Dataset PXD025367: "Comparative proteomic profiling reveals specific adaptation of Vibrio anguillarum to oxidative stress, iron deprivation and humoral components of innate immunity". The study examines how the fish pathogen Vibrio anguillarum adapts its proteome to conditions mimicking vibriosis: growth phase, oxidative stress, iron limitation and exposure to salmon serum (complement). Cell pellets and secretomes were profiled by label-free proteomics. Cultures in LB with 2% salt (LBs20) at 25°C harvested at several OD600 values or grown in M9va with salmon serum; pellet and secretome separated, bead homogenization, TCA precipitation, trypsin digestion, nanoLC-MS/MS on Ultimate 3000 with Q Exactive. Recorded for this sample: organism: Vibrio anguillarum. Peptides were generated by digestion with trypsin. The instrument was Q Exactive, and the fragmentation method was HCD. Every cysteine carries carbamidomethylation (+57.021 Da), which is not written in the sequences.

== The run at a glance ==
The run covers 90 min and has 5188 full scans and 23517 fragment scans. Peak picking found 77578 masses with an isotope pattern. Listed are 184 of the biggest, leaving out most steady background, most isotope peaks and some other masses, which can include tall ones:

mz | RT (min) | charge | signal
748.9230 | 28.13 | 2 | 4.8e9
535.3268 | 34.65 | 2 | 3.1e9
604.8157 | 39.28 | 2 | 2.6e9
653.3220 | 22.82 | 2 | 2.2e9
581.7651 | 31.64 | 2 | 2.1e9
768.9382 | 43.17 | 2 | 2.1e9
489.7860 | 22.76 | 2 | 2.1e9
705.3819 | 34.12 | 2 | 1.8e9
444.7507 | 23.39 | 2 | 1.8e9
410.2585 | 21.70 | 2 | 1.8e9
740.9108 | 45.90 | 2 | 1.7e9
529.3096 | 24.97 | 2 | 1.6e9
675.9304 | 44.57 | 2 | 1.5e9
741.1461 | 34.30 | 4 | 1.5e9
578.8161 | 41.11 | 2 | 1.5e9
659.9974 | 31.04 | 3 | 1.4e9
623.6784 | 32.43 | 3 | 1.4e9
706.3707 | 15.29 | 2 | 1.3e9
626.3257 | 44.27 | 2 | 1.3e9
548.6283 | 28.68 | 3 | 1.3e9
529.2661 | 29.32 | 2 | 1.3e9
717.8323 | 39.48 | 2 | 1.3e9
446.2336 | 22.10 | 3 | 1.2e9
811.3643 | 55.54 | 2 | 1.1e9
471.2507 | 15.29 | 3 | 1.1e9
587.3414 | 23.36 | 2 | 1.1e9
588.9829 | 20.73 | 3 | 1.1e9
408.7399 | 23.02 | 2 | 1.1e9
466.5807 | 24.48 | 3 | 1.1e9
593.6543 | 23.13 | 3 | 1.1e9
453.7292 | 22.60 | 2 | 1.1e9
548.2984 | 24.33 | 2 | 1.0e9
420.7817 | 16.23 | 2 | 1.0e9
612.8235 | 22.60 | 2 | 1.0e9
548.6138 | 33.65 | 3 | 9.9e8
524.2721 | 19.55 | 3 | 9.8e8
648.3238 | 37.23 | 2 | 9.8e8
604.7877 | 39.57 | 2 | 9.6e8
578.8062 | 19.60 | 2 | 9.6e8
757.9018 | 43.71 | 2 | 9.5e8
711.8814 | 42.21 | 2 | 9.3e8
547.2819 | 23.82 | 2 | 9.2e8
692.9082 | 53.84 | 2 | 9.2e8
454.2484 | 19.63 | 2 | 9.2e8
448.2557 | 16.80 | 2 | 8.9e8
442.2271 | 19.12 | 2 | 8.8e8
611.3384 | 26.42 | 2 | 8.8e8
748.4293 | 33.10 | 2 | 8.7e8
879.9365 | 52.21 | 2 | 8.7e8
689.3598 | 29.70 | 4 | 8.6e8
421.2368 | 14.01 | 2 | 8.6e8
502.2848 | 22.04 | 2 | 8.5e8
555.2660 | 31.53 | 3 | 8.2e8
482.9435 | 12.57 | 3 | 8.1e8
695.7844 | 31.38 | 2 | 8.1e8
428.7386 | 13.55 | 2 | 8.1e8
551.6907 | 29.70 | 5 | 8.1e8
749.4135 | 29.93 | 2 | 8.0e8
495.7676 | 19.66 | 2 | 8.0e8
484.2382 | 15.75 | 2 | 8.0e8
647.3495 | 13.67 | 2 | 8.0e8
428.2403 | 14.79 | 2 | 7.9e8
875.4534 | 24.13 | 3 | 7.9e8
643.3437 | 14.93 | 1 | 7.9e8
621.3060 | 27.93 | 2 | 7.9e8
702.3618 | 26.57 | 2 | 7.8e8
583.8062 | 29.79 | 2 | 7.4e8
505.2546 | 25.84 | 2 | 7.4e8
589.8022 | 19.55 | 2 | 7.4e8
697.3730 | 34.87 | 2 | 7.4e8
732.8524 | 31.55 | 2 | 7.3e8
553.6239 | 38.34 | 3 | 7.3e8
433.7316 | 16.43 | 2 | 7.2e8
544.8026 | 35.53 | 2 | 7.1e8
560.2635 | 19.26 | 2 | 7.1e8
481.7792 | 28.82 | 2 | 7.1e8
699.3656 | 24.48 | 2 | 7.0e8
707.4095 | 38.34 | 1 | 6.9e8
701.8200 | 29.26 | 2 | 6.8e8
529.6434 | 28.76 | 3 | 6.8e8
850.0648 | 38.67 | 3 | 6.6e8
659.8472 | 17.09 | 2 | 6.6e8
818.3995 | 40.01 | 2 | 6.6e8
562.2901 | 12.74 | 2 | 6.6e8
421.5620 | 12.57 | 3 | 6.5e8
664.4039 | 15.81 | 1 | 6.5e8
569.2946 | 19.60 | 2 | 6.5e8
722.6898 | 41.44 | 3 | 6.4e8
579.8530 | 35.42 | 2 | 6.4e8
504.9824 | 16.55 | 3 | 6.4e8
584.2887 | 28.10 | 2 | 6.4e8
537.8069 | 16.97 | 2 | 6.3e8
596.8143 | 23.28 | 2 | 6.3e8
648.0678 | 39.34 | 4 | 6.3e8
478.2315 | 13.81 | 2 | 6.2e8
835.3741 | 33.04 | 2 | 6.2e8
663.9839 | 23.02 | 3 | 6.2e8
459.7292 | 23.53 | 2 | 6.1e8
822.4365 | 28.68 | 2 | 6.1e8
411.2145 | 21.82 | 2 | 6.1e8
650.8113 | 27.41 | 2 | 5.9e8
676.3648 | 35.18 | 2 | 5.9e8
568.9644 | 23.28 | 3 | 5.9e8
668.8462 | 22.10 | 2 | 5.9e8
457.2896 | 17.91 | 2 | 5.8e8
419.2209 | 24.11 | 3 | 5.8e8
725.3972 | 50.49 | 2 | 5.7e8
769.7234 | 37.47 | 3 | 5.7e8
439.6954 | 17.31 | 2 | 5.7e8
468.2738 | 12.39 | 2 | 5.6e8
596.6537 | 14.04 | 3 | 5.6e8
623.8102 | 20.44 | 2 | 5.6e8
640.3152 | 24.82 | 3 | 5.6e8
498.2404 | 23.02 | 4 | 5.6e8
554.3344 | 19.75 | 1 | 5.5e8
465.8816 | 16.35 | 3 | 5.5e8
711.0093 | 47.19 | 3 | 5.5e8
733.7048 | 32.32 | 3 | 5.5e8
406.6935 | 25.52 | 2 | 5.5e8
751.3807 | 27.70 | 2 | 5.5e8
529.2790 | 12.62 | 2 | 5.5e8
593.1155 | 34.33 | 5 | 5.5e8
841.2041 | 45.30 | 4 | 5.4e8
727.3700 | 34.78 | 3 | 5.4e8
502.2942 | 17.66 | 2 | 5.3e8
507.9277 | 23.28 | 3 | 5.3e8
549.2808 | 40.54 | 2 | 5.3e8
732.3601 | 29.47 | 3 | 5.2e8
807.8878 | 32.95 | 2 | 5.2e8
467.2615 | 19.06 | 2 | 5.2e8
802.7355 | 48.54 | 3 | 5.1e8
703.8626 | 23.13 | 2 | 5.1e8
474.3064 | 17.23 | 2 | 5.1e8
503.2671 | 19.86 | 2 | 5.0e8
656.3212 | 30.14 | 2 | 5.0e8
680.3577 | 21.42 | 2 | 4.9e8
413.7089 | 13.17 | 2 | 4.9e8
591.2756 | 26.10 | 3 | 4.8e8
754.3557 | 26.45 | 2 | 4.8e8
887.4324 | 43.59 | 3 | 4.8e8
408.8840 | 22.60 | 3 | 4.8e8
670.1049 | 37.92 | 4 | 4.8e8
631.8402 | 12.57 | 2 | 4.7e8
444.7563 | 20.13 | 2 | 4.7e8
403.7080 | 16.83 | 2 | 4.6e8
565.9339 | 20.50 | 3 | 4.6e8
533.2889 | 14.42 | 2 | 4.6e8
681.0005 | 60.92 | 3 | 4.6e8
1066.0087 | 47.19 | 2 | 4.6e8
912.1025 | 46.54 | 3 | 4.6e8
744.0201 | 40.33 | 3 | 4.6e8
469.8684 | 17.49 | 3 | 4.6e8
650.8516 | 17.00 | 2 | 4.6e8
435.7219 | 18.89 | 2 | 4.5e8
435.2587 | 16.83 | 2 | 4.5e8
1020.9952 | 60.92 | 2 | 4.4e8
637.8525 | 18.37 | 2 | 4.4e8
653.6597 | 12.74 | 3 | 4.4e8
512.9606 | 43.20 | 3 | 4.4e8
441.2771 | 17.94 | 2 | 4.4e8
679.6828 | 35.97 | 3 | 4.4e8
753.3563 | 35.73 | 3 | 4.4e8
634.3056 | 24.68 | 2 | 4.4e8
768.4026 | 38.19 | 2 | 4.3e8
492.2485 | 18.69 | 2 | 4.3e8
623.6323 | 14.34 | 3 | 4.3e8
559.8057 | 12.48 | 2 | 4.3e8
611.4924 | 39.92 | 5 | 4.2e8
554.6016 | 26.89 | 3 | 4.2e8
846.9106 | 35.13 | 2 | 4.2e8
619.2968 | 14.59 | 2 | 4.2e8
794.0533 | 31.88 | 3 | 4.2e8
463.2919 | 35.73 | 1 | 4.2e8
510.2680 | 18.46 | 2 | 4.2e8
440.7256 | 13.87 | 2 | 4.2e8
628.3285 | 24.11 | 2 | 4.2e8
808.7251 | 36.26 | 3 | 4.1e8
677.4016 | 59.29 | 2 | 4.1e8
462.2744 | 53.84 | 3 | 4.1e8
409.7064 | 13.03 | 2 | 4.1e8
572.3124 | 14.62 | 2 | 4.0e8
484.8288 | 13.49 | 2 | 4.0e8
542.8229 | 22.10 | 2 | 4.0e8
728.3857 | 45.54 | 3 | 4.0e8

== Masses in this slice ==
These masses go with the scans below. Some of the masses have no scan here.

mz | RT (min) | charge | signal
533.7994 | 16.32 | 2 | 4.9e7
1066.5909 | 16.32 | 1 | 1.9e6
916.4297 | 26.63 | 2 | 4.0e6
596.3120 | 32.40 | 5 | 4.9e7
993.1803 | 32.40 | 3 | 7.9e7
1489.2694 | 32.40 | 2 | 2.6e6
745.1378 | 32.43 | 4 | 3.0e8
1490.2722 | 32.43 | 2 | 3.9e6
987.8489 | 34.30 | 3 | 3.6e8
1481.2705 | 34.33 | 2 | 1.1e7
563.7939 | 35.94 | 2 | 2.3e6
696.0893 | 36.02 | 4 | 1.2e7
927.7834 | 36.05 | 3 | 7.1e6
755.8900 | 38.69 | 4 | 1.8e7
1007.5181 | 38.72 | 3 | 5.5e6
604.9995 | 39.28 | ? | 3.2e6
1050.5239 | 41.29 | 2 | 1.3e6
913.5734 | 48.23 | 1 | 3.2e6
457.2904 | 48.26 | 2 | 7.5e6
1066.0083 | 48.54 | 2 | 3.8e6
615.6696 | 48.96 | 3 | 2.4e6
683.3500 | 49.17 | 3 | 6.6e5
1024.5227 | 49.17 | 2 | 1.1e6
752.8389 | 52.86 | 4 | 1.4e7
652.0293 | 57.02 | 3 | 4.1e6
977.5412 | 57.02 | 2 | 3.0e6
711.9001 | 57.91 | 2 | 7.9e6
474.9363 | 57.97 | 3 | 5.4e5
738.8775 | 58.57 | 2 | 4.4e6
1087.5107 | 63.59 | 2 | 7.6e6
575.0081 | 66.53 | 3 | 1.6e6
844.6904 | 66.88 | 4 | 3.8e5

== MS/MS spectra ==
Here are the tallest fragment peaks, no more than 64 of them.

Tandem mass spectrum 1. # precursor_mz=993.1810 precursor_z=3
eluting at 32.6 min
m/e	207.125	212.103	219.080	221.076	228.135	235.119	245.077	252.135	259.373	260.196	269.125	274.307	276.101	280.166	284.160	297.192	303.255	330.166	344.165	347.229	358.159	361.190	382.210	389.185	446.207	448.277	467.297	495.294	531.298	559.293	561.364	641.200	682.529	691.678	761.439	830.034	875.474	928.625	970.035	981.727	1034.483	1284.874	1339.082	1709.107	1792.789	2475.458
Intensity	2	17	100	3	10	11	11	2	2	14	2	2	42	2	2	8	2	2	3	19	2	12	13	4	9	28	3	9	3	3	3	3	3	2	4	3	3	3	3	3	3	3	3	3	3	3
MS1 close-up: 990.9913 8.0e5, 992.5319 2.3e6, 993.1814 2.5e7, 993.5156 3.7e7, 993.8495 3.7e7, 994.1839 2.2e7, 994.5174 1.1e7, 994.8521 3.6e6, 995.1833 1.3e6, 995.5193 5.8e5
Proposed sequence: M[+15.9949]AGLGLYGHYVRPHVGTYLDEAITSIK
Confidence: very likely
Peak labels:
219.080 → b2
276.101 → b3
448.277 → y4
347.229 → y3
212.103 → b3-CH4SO
260.196 → y2
382.210 → b5-CH4SO
361.190 → a4
235.119 → int(PH)
245.077 → int(DE)
228.135 → int(GLG)
495.294 → b6-CH4SO
446.207 → b5
389.185 → b4
761.439 → y7
559.293 → b6
561.364 → y5
531.298 → a6
358.159 → int(LDE)
207.125 → int(PH-CO)

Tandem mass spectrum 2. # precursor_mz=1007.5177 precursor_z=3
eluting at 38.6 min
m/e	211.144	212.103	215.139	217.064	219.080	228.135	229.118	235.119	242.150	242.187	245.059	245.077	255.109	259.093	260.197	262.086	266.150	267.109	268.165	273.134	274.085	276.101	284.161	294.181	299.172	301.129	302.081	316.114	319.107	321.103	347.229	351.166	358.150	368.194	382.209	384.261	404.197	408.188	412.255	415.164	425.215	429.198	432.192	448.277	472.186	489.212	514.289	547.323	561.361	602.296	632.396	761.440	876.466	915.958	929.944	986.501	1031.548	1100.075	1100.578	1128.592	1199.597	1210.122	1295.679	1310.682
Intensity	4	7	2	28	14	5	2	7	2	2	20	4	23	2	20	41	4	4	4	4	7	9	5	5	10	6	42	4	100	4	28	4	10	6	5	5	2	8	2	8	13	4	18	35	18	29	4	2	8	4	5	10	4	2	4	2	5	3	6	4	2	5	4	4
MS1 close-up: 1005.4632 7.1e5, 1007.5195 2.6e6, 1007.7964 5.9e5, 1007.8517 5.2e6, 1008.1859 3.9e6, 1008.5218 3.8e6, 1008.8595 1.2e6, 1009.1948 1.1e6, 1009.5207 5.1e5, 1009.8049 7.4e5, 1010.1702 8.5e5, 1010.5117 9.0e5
Relative to scan 1, this peptide measures about 43.01 Da heavier. Shared peaks include that scan's y2, y3, y4, y5 and y7. Shifted by that mass: that scan's b2 to 262.086, b3 to 319.107, b4 to 432.192, b5 to 489.212, b6 to 602.296.
Proposed sequence: [+43.0058]-M[+15.9949]AGLGLYGHYVRPHVGTYLDEAITSIK
Confidence: very likely
Peak labels:
319.107 → b3
262.086 → b2
448.277 → y4
489.212 → b5
347.229 → y3
255.109 → b3-CH4SO
260.197 → y2
432.192 → b4
425.215 → b5-CH4SO
299.172 → int(AGLG)
761.440 → y7
358.150 → int(YGH)
561.361 → y5
235.119 → int(PH)
301.129 → int(HY)
368.194 → b4-CH4SO
1100.578 → y19^2 isotope
228.135 → int(GLG)
632.396 → y6
1210.122 → y21^2
1031.548 → y18^2
1128.592 → y20^2
273.134 → int(HY-CO)
876.466 → y8
1310.682 → y12
429.198 → int(LDEA)
316.114 → int(DEA)
245.077 → int(DE)
602.296 → b6
1100.075 → y19^2
242.150 → int(AGL)
215.139 → int(IT)
242.187 → y2-H2O
404.197 → a4
229.118 → int(LD)

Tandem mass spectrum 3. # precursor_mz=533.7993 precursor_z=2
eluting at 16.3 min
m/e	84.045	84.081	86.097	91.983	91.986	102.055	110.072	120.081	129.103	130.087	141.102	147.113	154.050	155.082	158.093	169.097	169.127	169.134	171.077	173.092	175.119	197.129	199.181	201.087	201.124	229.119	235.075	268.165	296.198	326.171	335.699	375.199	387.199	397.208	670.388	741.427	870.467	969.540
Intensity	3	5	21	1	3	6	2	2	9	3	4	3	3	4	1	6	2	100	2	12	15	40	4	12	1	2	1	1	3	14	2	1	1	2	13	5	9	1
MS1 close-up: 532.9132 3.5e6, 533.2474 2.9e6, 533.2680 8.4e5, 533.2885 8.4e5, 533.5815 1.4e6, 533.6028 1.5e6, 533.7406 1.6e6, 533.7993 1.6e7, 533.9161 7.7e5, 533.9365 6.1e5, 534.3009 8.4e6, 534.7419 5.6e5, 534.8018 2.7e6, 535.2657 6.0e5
Proposed sequence: PVEAPVVAER
Confidence: near certain
Peak labels:
169.134 → a2
197.129 → b2
175.119 → y1
326.171 → b3
670.388 → y6
201.087 → int(EA)
173.092 → int(EA-CO)
870.467 → y8
169.097 → int(AP)
102.055 → imm E
741.427 → y7
141.102 → int(AP-CO)
84.045 → imm E-H2O
296.198 → int(PVV)
335.699 → y6^2
397.208 → b4
229.119 → int(VE)
201.124 → int(VE-CO)
969.540 → y9
268.165 → int(APV)
375.199 → y3
158.093 → y1-NH3

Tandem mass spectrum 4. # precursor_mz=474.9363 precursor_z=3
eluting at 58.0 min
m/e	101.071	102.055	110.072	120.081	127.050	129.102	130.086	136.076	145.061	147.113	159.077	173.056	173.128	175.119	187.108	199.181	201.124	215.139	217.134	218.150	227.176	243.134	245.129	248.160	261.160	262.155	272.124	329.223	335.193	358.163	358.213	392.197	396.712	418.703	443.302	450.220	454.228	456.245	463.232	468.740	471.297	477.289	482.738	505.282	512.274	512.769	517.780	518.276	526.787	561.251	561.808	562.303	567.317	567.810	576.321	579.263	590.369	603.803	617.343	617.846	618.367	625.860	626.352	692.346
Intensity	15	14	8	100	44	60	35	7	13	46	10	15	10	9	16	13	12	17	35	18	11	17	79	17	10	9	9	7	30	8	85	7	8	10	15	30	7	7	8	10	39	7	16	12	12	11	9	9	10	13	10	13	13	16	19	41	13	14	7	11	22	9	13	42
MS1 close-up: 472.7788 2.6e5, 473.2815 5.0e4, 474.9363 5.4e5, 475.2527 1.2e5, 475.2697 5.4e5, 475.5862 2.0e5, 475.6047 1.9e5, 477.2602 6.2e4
Proposed sequence: PFLLFILEDSTK
Confidence: near certain
Peak labels:
120.081 → imm F
358.213 → b3
245.129 → b2
129.102 → y1-H2O
147.113 → y1
692.346 → y6
579.263 → y5
471.297 → b4
217.134 → a2
130.086 → y1-NH3
335.193 → y3
450.220 → y4
618.367 → b5
215.139 → int(LE-CO)
248.160 → y2
243.134 → int(LE)
443.302 → a4
102.055 → imm E
561.251 → y5-H2O
590.369 → a5
199.181 → int(LL-CO)
227.176 → int(LL)
261.160 → int(FL)
358.163 → int(LED)

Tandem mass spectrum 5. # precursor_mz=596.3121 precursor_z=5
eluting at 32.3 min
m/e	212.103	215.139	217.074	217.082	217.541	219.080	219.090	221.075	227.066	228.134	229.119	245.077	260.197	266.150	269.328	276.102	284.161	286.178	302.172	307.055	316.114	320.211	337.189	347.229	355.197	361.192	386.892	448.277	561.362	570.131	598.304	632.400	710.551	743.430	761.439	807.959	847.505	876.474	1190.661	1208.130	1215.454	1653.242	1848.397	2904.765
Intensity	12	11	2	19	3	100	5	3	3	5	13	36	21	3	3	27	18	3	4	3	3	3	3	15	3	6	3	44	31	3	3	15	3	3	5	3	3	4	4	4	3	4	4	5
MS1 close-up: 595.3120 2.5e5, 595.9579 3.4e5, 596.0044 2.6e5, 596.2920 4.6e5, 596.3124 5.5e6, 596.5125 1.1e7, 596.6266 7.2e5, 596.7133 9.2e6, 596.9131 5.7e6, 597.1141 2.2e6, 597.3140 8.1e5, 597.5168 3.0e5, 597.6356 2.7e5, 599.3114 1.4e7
Same neutral mass as scan 1, at another charge and at about the same time. Recurring here: that scan's b2, b3, y2, y3, y4, y5 and y7.
Proposed sequence: M[+15.9949]AGLGLYGHYVRPHVGTYLDEAITSIK
Confidence: very likely
Peak labels:
219.080 → b2
448.277 → y4
245.077 → int(DE)
561.362 → y5
276.102 → b3
260.197 → y2
217.082 → int(DE-CO)
284.161 → int(ITS-H2O)
347.229 → y3
632.400 → y6
229.119 → int(LD)
212.103 → b3-CH4SO
215.139 → int(IT)
228.134 → int(GLG)
761.439 → y7
302.172 → int(ITS)
876.474 → y8
316.114 → int(DEA)
743.430 → y7-H2O
286.178 → int(AIT)
227.066 → int(DE-H2O)

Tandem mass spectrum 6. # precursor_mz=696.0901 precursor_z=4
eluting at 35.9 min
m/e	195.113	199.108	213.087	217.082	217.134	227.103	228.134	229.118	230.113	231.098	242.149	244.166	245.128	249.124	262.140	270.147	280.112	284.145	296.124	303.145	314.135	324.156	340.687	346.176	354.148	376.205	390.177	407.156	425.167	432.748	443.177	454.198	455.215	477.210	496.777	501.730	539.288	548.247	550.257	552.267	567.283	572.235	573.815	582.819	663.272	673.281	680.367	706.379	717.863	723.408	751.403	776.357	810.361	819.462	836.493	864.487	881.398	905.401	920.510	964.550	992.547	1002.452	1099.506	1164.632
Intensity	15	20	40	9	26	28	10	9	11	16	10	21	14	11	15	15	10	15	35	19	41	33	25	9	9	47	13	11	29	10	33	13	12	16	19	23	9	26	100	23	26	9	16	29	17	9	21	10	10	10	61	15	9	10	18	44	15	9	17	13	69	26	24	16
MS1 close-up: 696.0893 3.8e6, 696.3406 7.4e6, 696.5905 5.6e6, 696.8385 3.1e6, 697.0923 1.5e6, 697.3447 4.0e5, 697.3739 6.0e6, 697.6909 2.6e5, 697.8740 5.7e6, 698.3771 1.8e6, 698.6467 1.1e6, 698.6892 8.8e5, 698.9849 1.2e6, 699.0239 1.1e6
Proposed sequence: RHCILAIQPDTEFTPPELDASSFH
Confidence: near certain
Peak labels:
550.257 → y10^2
992.547 → b8
751.403 → b6
376.205 → b6^2
864.487 → b7
314.135 → int(PDT)
213.087 → int(PD)
296.124 → int(PDT-H2O)
324.156 → int(PPE)
443.177 → int(PDTE)
227.103 → int(PE)
548.247 → y5
1002.452 → y9
567.283 → b4
340.687 → b5^2
1099.506 → y10
501.730 → y9^2
552.267 → int(PPELD)
680.367 → b5
199.108 → int(TP)
303.145 → y2
496.777 → b8^2
836.493 → a7
663.272 → y6
231.098 → int(TE)
477.210 → y4
195.113 → int(PP)
284.145 → b4^2
776.357 → y7
454.198 → b3
964.550 → a8
390.177 → y3
455.215 → int(PELD)
249.124 → int(FT)
242.149 → int(IQ)
432.748 → b7^2
723.408 → a6
717.863 → b12^2
346.176 → int(FTP)
229.118 → int(LD)
539.288 → a4
905.401 → y8
217.082 → int(DT)

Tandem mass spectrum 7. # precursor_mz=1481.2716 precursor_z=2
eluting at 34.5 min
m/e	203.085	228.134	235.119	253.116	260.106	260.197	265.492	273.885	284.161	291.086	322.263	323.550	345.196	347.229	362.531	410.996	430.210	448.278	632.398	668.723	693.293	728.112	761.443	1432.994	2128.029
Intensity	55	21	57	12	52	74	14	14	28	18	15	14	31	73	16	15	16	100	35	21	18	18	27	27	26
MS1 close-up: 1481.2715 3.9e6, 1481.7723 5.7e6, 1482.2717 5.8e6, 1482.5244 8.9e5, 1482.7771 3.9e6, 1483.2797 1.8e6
Against scan 1, this peptide measures about 15.99 Da lighter. Shared peaks include scan 1's y2, y3, y4 and y7. Moved by the same mass: scan 1's b2 to 203.085, b3 to 260.106, b5 to 430.210.
Proposed sequence: MAGLGLYGHYVRPHVGTYLDEAITSIK
Confidence: very likely
Peak labels:
448.278 → y4
260.197 → y2
347.229 → y3
235.119 → int(PH)
203.085 → b2
260.106 → b3
632.398 → y6
761.443 → y7
228.134 → int(GLG)
430.210 → b5

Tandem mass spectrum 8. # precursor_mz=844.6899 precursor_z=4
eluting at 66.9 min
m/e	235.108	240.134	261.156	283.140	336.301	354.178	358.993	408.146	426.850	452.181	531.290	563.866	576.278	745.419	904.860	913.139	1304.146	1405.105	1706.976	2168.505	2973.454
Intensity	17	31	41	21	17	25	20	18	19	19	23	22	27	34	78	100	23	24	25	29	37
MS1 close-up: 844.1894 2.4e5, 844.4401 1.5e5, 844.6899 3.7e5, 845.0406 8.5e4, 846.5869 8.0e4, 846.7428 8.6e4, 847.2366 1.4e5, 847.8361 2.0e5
Proposed sequence: TYFGKLGIANAQMDFQVEVTTEKITLWNR at M+2
Confidence: long shot
Peak labels:
745.419 → y12^2
1304.146 → y22^2

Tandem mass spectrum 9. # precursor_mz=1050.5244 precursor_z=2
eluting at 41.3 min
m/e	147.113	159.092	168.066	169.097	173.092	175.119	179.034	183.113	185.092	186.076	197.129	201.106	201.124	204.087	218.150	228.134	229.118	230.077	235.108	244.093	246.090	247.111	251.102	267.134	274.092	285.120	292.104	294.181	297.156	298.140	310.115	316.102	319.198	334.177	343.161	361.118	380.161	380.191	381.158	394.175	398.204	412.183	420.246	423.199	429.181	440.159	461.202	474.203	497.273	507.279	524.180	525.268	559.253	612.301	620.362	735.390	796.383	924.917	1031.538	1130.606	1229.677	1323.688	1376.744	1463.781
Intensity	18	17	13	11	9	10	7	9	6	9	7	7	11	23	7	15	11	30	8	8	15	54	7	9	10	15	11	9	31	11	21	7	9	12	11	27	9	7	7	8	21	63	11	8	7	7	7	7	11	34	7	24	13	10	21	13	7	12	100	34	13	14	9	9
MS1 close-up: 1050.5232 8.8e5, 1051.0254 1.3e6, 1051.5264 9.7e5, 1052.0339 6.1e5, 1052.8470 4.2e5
Proposed sequence: LDGGMYSFVVPAQDISTTAK
Confidence: near certain
Peak labels:
1031.538 → y10
412.183 → int(PAQD)
507.279 → y5
1130.606 → y11
297.156 → int(PAQ)
230.077 → int(DGG)
361.118 → int(DGGM)
525.268 → int(PAQDI)
620.362 → y6
147.113 → y1
246.090 → int(GGM)
1229.677 → y12
735.390 → y7
334.177 → int(SFV)
343.161 → b4
229.118 → b2
420.246 → y4
201.124 → a2
612.301 → int(PAQDIS)
1463.781 → y14
1376.744 → y13
319.198 → y3
474.203 → b5
218.150 → y2

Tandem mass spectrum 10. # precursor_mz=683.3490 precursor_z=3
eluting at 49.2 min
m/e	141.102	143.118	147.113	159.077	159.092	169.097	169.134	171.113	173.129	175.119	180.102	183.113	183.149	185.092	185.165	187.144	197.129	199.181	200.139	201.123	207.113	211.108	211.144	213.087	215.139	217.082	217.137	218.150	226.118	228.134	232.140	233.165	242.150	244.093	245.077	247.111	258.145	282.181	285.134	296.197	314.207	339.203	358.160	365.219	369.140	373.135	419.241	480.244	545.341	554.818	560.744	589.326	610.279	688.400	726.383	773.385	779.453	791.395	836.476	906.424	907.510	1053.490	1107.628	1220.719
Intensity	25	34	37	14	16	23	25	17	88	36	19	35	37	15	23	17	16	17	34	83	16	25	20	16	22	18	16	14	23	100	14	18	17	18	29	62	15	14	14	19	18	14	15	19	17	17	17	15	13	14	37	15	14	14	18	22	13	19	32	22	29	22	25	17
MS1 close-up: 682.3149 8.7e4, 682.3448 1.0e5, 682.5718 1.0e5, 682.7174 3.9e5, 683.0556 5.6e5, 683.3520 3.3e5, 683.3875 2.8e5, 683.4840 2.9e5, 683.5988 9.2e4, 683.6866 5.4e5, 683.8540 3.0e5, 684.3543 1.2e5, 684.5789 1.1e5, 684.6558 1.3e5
Proposed sequence: APIYTGTSPITGYFVDFAK
Confidence: very likely
Peak labels:
201.123 → y2-NH3
147.113 → y1
183.113 → y3^2
200.139 → y2-H2O
141.102 → a2
169.097 → b2
773.385 → b8-H2O
791.395 → b8
365.219 → y3
726.383 → y6
480.244 → y4
218.150 → y2
282.181 → b3
Probably mixed in: INIQDEILSLAGPHSIIGR (3+), giving y1 175.119, b2 228.134, y2 232.140, y5 545.341, y7 779.453, y8 836.476, y9 907.510, y11 1107.628, y12 1220.719

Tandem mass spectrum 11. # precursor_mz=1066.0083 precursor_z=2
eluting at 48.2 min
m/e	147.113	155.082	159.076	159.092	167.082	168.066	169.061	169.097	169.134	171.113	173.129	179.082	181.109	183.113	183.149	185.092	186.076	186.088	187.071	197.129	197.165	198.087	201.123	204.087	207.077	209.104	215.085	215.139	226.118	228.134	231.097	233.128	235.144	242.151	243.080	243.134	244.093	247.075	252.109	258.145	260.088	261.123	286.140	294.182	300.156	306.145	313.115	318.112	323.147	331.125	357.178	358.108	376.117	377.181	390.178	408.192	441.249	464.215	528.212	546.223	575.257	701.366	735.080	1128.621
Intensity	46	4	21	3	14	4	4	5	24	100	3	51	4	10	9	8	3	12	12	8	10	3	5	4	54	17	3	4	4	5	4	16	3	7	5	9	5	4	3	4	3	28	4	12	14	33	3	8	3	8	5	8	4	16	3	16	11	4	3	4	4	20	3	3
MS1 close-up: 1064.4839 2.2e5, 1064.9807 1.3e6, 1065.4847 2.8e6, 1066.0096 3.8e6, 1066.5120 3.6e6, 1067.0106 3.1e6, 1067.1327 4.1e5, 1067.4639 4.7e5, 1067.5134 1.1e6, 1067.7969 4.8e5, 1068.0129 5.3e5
Proposed sequence: GLEMDAVAVTEEGQPYFFK
Confidence: very likely
Peak labels:
171.113 → b2
147.113 → y1
701.366 → y5
408.192 → int(PYF)
300.156 → b3
294.182 → y2
441.249 → y3
318.112 → int(MDA)
358.108 → int(EMD-H2O)
242.151 → int(AVA)
357.178 → int(DAVA)
376.117 → int(EMD)
286.140 → int(DAV)
546.223 → b5
528.212 → b5-H2O

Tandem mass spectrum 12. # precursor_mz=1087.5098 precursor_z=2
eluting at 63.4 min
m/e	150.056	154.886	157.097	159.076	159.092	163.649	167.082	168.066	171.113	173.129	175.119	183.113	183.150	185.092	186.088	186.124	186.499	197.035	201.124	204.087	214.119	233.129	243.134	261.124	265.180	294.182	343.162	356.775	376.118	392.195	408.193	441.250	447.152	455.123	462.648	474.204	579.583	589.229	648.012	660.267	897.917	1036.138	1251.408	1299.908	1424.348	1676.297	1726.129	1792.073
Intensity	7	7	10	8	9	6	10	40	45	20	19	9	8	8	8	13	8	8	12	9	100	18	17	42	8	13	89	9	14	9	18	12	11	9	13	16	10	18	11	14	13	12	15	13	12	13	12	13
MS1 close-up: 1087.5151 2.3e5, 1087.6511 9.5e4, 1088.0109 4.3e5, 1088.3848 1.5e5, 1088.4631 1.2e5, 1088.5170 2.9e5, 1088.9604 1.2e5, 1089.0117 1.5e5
Proposed sequence: [+43.0058]-GLEMDAVAVTEEGQPYFFK
Confidence: toss-up
Peak labels:
214.119 → b2
343.162 → b3
589.229 → b5
408.193 → int(PYF)
474.204 → b4
376.118 → int(EMD)
660.267 → b6
294.182 → y2
186.124 → a2
441.250 → y3
447.152 → int(EMDA)

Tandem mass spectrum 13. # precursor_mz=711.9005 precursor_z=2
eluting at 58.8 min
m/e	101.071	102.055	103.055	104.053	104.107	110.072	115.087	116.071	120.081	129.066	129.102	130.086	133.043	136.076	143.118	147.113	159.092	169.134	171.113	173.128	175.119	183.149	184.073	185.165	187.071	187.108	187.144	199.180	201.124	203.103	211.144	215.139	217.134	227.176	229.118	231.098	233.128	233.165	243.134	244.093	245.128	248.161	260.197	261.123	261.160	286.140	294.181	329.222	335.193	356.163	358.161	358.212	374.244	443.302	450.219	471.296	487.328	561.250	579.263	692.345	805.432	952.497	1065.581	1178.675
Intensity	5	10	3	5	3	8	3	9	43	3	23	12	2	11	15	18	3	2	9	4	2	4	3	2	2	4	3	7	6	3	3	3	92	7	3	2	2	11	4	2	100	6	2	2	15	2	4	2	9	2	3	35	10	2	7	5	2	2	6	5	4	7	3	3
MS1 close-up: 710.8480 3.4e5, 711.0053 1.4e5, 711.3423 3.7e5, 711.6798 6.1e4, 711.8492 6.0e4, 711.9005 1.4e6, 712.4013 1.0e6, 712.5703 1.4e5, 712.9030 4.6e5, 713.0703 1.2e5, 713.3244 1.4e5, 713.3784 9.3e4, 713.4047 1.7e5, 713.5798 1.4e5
Same neutral mass as scan 4, at another charge. Shared peaks include that scan's b3, b4, y1, y2, y3, y4, y5 and y6.
Proposed sequence: PFLLFILEDSTK
Confidence: near certain
Peak labels:
245.128 → b2
217.134 → a2
120.081 → imm F
358.212 → b3
129.102 → y1-H2O
147.113 → y1
261.160 → int(FL)
130.086 → y1-NH3
233.165 → int(FL-CO)
102.055 → imm E
374.244 → int(FLL)
335.193 → y3
199.180 → int(LL-CO)
952.497 → y8
450.219 → y4
227.176 → int(LL)
579.263 → y5
248.161 → y2
692.345 → y6
471.296 → b4
805.432 → y7
243.134 → int(LE)
1178.675 → y10
215.139 → int(LE-CO)
1065.581 → y9
358.161 → int(LED)
443.302 → a4
487.328 → int(LLFI)
561.250 → y5-H2O

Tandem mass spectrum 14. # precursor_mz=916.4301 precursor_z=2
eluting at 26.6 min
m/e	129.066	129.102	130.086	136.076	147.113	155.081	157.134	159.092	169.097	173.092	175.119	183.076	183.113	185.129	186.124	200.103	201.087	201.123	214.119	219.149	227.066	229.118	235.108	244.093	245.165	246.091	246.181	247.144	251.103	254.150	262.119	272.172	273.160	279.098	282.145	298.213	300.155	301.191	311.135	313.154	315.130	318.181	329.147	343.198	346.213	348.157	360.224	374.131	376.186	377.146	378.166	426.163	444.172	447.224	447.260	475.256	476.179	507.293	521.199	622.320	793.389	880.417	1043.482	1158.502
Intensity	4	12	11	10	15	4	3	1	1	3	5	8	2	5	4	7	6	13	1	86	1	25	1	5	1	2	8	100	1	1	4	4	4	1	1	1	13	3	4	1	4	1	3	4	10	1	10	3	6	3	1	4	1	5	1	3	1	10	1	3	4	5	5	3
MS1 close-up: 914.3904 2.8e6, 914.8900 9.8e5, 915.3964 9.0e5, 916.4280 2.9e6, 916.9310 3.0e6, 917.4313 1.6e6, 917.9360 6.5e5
Proposed sequence: VFVEAQDYSGNDFNVK
Confidence: near certain
Peak labels:
247.144 → b2
219.149 → a2
229.118 → int(VE)
147.113 → y1
201.123 → int(VE-CO)
300.155 → int(VEA)
129.102 → y1-H2O
130.086 → y1-NH3
346.213 → b3
360.224 → y3
507.293 → y4
136.076 → imm Y
246.181 → y2
183.076 → int(EA-H2O)
200.103 → int(AQ)
376.186 → int(FVE)
201.087 → int(EA)
244.093 → int(QD)
447.224 → int(FVEA)
1043.482 → y9
880.417 → y8
262.119 → int(FN)
793.389 → y7
311.135 → int(EAQ-H2O)
315.130 → int(AQD)
343.198 → y3-NH3
186.124 → int(NV-CO)
374.131 → int(SGND)
173.092 → int(EA-CO)
622.320 → y5
475.256 → b4
1158.502 → y10
329.147 → int(EAQ)
377.146 → int(NDF)
251.103 → int(YS)
279.098 → int(DY)
447.260 → a4
282.145 → int(VEA-H2O)
214.119 → int(NV)
444.172 → int(EAQD)

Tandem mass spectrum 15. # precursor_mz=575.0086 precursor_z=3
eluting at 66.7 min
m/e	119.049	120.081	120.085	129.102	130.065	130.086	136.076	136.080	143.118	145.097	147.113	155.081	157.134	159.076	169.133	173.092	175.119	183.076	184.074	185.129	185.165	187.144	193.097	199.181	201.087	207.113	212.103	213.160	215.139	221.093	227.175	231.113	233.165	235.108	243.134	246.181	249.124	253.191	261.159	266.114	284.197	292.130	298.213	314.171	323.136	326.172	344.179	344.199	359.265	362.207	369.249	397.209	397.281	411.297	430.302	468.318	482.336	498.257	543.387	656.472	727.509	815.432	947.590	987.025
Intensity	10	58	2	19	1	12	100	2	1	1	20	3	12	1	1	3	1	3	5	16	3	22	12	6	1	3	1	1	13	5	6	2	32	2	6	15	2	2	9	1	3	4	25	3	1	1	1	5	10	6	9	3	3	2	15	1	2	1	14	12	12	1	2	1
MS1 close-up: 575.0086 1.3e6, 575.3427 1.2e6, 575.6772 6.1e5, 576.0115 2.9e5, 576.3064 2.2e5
Proposed sequence: LFTLEATGYALLALVK
Confidence: near certain
Peak labels:
136.076 → imm Y
120.081 → imm F
233.165 → a2
298.213 → int(ALL)
187.144 → int(TL-CO)
147.113 → y1
129.102 → y1-H2O
185.129 → int(AL)
430.302 → y4
246.181 → y2
543.387 → y5
215.139 → int(TL)
656.472 → y6
157.134 → int(AL-CO)
193.097 → int(GY-CO)
130.086 → y1-NH3
727.509 → y7
359.265 → y3
369.249 → int(ALLA)
261.159 → b2
362.207 → b3
227.175 → int(LL)
199.181 → int(LL-CO)
243.134 → int(LE)
344.199 → b3-H2O
221.093 → int(GY)
292.130 → int(GYA)
185.165 → int(LV-CO)
397.281 → int(LALV)
207.113 → int(YA-CO)
314.171 → int(LEA)
155.081 → int(AT-H2O)
284.197 → int(ALV)
173.092 → int(AT)
183.076 → int(EA-H2O)
947.590 → y9
231.113 → int(FT-H2O)
249.124 → int(FT)
235.108 → int(YA)
411.297 → int(LLAL)
201.087 → int(EA)
815.432 → b8-H2O
159.076 → int(TG)
213.160 → int(LV)
145.097 → int(AT-CO)
326.172 → int(TLE-H2O)
344.179 → int(TLE)

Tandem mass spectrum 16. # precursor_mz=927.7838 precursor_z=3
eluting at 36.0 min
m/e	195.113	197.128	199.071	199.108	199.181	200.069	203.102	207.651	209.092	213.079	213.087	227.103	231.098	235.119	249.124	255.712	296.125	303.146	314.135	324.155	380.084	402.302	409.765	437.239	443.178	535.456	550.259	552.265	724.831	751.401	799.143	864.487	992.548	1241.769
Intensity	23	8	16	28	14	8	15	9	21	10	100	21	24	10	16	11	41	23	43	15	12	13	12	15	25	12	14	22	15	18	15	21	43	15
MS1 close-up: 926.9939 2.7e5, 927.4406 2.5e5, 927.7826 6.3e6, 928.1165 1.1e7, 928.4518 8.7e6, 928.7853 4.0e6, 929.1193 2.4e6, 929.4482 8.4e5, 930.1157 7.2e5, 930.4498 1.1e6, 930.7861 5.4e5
Same neutral mass as scan 6, at another charge and at about the same time. Recurring here: that scan's b6, b7, b8, y2 and y10^2.
Proposed sequence: RHCILAIQPDTEFTPPELDASSFH
Confidence: toss-up
Peak labels:
992.548 → b8
303.146 → y2
864.487 → b7
751.401 → b6
550.259 → y10^2

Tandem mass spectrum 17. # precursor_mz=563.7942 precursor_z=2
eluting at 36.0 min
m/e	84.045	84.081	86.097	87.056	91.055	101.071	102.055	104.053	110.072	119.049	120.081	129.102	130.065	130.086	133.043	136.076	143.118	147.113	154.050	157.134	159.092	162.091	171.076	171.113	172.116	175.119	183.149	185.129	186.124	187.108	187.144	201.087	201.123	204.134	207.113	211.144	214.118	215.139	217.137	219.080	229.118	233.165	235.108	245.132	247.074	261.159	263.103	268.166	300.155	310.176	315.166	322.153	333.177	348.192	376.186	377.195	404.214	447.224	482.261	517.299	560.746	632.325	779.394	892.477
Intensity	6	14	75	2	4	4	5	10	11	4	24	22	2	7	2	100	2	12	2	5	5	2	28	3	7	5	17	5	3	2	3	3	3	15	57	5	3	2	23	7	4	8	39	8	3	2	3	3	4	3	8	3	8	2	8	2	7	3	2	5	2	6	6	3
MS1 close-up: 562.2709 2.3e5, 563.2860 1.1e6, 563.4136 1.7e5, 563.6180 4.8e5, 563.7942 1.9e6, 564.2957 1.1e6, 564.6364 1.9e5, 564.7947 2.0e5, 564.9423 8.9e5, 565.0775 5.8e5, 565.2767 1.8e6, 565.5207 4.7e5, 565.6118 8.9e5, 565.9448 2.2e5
Proposed sequence: YALFDLAEGK
Confidence: near certain
Peak labels:
136.076 → imm Y
86.097 → imm L/I
207.113 → a2
235.108 → b2
120.081 → imm F
129.102 → y1-H2O
204.134 → y2
84.081 → imm K-NH3
147.113 → y1
376.186 → int(LFD)
315.166 → y3-H2O
233.165 → int(LF-CO)
333.177 → y3
404.214 → y4
130.086 → y1-NH3
84.045 → imm E-H2O
632.325 → y6
779.394 → y7
517.299 → y5
157.134 → int(AL-CO)
102.055 → imm E
185.129 → int(AL)
229.118 → int(DL)
300.155 → int(DLA)
186.124 → y2-H2O
201.123 → int(DL-CO)
201.087 → int(AE)
447.224 → int(ALFD)
892.477 → y8
263.103 → int(FD)
261.159 → int(LF)
187.108 → y2-NH3
348.192 → b3
482.261 → y9^2

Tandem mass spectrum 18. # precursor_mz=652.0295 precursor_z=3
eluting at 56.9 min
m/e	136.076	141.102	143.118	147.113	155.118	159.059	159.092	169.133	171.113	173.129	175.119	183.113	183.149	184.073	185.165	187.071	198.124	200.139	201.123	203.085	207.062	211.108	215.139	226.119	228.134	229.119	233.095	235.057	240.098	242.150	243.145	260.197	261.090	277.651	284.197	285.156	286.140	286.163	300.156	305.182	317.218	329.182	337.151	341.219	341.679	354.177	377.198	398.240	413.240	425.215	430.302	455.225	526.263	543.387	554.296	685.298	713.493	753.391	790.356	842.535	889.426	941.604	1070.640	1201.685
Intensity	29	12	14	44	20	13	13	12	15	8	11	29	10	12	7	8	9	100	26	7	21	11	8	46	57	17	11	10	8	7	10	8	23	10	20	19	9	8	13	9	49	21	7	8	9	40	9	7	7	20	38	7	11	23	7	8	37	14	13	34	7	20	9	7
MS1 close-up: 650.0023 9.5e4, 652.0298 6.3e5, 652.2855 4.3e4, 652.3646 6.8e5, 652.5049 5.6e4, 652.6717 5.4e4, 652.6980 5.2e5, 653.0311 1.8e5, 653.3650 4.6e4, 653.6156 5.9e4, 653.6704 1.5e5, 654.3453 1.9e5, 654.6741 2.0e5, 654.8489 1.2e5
Proposed sequence: NITPQQAMEVEGLLLGLK
Confidence: near certain
Peak labels:
200.139 → a2
228.134 → b2
317.218 → y3
226.119 → int(PQ)
147.113 → y1
354.177 → int(PQQ)
430.302 → y4
713.493 → y7
842.535 → y8
201.123 → int(EV-CO)
543.387 → y5
261.090 → int(ME)
329.182 → b3
941.604 → y9
284.197 → int(GLL)
425.215 → int(PQQA)
229.119 → int(EV)
171.113 → int(GL)
143.118 → int(GL-CO)
753.391 → b7
300.156 → int(EGL)
233.095 → int(ME-CO)
211.108 → b2-NH3
1070.640 → y10
286.140 → int(VEG)
198.124 → int(PQ-CO)
685.298 → int(PQQAME)
260.197 → y2
215.139 → int(IT)
187.071 → int(EG)
554.296 → b5
203.085 → int(AM)
1201.685 → y11
455.225 → int(TPQQ)
413.240 → int(EGLL)

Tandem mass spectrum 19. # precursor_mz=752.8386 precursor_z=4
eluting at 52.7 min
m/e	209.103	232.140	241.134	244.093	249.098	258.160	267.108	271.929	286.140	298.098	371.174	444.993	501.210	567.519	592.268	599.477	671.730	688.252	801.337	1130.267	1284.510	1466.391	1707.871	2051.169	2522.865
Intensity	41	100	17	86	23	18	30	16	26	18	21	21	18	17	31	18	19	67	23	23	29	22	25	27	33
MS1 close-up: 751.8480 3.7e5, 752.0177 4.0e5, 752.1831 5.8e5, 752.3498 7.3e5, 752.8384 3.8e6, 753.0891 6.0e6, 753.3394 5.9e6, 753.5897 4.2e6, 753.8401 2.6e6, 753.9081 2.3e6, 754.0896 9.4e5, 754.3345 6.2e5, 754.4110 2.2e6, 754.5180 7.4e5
Proposed sequence: HECGGFLVADQWVMSAAHCFLSGSEGR
Confidence: toss-up
Peak labels:
232.140 → y2
688.252 → b6
592.268 → y6
267.108 → b2
286.140 → int(VAD)
249.098 → b2-H2O
801.337 → b7
501.210 → int(ADQW)

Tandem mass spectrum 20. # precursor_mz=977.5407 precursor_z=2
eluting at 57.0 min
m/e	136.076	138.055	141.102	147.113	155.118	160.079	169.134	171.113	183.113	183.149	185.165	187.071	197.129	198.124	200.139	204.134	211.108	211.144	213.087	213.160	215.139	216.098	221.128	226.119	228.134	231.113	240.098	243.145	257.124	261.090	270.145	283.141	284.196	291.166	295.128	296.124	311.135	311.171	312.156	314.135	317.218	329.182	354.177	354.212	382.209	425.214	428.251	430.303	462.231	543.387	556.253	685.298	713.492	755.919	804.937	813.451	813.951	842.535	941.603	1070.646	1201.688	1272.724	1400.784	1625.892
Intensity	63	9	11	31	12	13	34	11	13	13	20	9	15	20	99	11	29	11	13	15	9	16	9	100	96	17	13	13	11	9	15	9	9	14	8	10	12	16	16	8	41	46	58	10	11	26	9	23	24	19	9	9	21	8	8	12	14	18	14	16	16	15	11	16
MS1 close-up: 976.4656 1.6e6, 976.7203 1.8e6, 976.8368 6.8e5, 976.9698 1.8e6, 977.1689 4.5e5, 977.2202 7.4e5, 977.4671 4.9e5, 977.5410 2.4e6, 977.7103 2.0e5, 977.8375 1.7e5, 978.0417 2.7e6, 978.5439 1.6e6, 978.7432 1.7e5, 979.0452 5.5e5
Same neutral mass as scan 18, at another charge and at about the same time. Recurring here: scan 18's y3, y4, y5, y7, y8, y9, y10 and y11.
Proposed sequence: NITPQQAMEVEGLLLGLK
Confidence: near certain
Peak labels:
226.119 → int(PQ)
200.139 → a2
228.134 → b2
354.177 → int(PQQ)
329.182 → b3
317.218 → y3
147.113 → y1
211.108 → b2-NH3
425.214 → int(PQQA)
430.303 → y4
713.492 → y7
198.124 → int(PQ-CO)
543.387 → y5
842.535 → y8
1201.688 → y11
1625.892 → y15
1070.646 → y10
311.171 → b3-H2O
312.156 → b3-NH3
1272.724 → y12
197.129 → int(IT-H2O)
813.951 → y15^2 isotope
941.603 → y9
813.451 → y15^2
171.113 → int(GL)
1400.784 → y13
257.124 → int(QQ)
187.071 → int(EG)
215.139 → int(IT)
556.253 → int(PQQAM)
284.196 → int(GLL)
261.090 → int(ME)
685.298 → int(PQQAME)
804.937 → y15-NH3^2
755.919 → y14-H2O^2

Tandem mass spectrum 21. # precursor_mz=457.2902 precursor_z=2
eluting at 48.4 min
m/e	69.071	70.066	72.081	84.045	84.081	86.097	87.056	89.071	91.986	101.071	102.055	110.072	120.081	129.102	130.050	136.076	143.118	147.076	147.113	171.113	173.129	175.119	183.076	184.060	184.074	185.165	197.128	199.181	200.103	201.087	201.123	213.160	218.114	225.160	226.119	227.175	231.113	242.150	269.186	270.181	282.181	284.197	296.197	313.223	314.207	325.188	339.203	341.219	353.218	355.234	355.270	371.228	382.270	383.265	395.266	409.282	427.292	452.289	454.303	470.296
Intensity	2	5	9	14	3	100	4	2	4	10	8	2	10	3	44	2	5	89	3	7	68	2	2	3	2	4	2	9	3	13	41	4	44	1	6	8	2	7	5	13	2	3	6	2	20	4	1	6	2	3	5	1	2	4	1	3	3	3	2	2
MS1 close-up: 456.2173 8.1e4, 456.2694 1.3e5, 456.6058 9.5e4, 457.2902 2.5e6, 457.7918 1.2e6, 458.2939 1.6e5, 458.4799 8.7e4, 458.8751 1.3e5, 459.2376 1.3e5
Proposed sequence: SLILVGLAQ
Confidence: very likely
Peak labels:
86.097 → imm L/I
147.076 → y1
173.129 → a2
130.050 → y1-NH3
218.114 → y2
201.123 → b2
314.207 → b3
84.045 → imm Q-NH3
270.181 → int(LVG)
201.087 → y2-NH3
101.071 → imm Q
72.081 → imm V
199.181 → int(LI-CO)
227.175 → int(LI)
242.150 → int(GLA)
171.113 → int(GL)
341.219 → int(VGLA)
296.197 → b3-H2O
143.118 → int(GL-CO)
213.160 → int(LV)
383.265 → int(ILVG)
185.165 → int(LV-CO)
427.292 → b4
409.282 → b4-H2O
200.103 → y2-H2O

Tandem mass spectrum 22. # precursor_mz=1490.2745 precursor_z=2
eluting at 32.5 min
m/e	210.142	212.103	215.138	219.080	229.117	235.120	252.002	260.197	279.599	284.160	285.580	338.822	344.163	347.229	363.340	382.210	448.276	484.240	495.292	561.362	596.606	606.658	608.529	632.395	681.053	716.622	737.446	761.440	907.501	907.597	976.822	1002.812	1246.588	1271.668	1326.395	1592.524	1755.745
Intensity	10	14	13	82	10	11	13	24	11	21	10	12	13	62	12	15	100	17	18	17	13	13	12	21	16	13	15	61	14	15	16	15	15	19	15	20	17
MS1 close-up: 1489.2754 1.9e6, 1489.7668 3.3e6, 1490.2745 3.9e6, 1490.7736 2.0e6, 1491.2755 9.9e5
Proposed sequence: M[+15.9949]AGLGLYGHYVRPHVGTYLDEAITSIK at M+2
Confidence: very likely
Peak labels:
448.276 → y4
219.080 → b2
347.229 → y3
761.440 → y7
260.197 → y2
632.395 → y6
495.292 → b6-CH4SO
561.362 → y5
382.210 → b5-CH4SO
212.103 → b3-CH4SO
215.138 → int(IT)
235.120 → int(PH)
229.117 → int(LD)

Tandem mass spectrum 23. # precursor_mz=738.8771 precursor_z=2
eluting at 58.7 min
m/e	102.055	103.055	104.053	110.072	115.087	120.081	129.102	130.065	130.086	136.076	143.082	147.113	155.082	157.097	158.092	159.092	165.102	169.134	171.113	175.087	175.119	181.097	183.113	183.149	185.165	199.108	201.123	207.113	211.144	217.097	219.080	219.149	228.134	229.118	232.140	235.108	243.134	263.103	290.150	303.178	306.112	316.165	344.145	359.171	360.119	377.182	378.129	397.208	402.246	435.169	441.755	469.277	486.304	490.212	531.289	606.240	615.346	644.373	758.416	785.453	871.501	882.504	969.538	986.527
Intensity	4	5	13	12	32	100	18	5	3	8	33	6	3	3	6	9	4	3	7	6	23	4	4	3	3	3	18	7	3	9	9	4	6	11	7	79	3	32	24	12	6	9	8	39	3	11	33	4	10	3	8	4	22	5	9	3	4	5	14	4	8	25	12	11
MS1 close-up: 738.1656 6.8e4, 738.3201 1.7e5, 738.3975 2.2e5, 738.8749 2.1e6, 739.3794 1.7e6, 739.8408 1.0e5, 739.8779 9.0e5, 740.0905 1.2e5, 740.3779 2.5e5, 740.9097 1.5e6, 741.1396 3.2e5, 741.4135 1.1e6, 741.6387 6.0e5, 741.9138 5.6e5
Proposed sequence: DFDLDINLEVAGR
Confidence: very likely
Peak labels:
120.081 → imm F
235.108 → a2
378.129 → b3
263.103 → b2
175.119 → y1
201.123 → int(DL-CO)
758.416 → y7
303.178 → y3
986.527 → y9
229.118 → int(DL)
402.246 → y4
531.289 → y5
344.145 → int(DLD)
871.501 → y8
232.140 → y2
171.113 → int(VA)
228.134 → int(IN)
158.092 → y1-NH3
644.373 → y6
102.055 → imm E
243.134 → int(LE)
360.119 → b3-H2O
606.240 → b5

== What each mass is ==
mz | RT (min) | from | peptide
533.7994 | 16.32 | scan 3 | PVEAPVVAER
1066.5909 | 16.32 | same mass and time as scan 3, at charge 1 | PVEAPVVAER
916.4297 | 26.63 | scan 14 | VFVEAQDYSGNDFNVK
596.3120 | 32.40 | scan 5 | M[+15.9949]AGLGLYGHYVRPHVGTYLDEAITSIK
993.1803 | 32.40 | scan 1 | M[+15.9949]AGLGLYGHYVRPHVGTYLDEAITSIK
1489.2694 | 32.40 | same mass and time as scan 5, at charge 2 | M[+15.9949]AGLGLYGHYVRPHVGTYLDEAITSIK
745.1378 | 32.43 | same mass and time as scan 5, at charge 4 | M[+15.9949]AGLGLYGHYVRPHVGTYLDEAITSIK
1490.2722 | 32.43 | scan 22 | M[+15.9949]AGLGLYGHYVRPHVGTYLDEAITSIK at M+2
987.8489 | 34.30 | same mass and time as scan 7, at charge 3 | MAGLGLYGHYVRPHVGTYLDEAITSIK
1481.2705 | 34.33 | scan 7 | MAGLGLYGHYVRPHVGTYLDEAITSIK
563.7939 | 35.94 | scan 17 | YALFDLAEGK
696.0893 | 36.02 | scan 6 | RHCILAIQPDTEFTPPELDASSFH
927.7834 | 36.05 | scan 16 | RHCILAIQPDTEFTPPELDASSFH (uncertain)
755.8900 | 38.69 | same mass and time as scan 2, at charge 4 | [+43.0058]-M[+15.9949]AGLGLYGHYVRPHVGTYLDEAITSIK
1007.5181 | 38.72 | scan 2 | [+43.0058]-M[+15.9949]AGLGLYGHYVRPHVGTYLDEAITSIK
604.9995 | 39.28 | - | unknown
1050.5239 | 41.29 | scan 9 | LDGGMYSFVVPAQDISTTAK
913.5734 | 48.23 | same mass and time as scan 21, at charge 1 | SLILVGLAQ
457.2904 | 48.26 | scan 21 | SLILVGLAQ
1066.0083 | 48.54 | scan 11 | GLEMDAVAVTEEGQPYFFK
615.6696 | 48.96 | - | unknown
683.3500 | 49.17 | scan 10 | APIYTGTSPITGYFVDFAK
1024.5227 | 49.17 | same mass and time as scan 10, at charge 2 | APIYTGTSPITGYFVDFAK
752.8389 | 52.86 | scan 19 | HECGGFLVADQWVMSAAHCFLSGSEGR (uncertain)
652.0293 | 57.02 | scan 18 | NITPQQAMEVEGLLLGLK
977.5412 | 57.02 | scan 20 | NITPQQAMEVEGLLLGLK
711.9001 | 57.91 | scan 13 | PFLLFILEDSTK
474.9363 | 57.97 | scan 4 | PFLLFILEDSTK
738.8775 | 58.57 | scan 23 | DFDLDINLEVAGR
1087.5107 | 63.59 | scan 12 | [+43.0058]-GLEMDAVAVTEEGQPYFFK (only a guess)
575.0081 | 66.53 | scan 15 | LFTLEATGYALLALVK
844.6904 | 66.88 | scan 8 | TYFGKLGIANAQMDFQVEVTTEKITLWNR at M+2 (only a guess)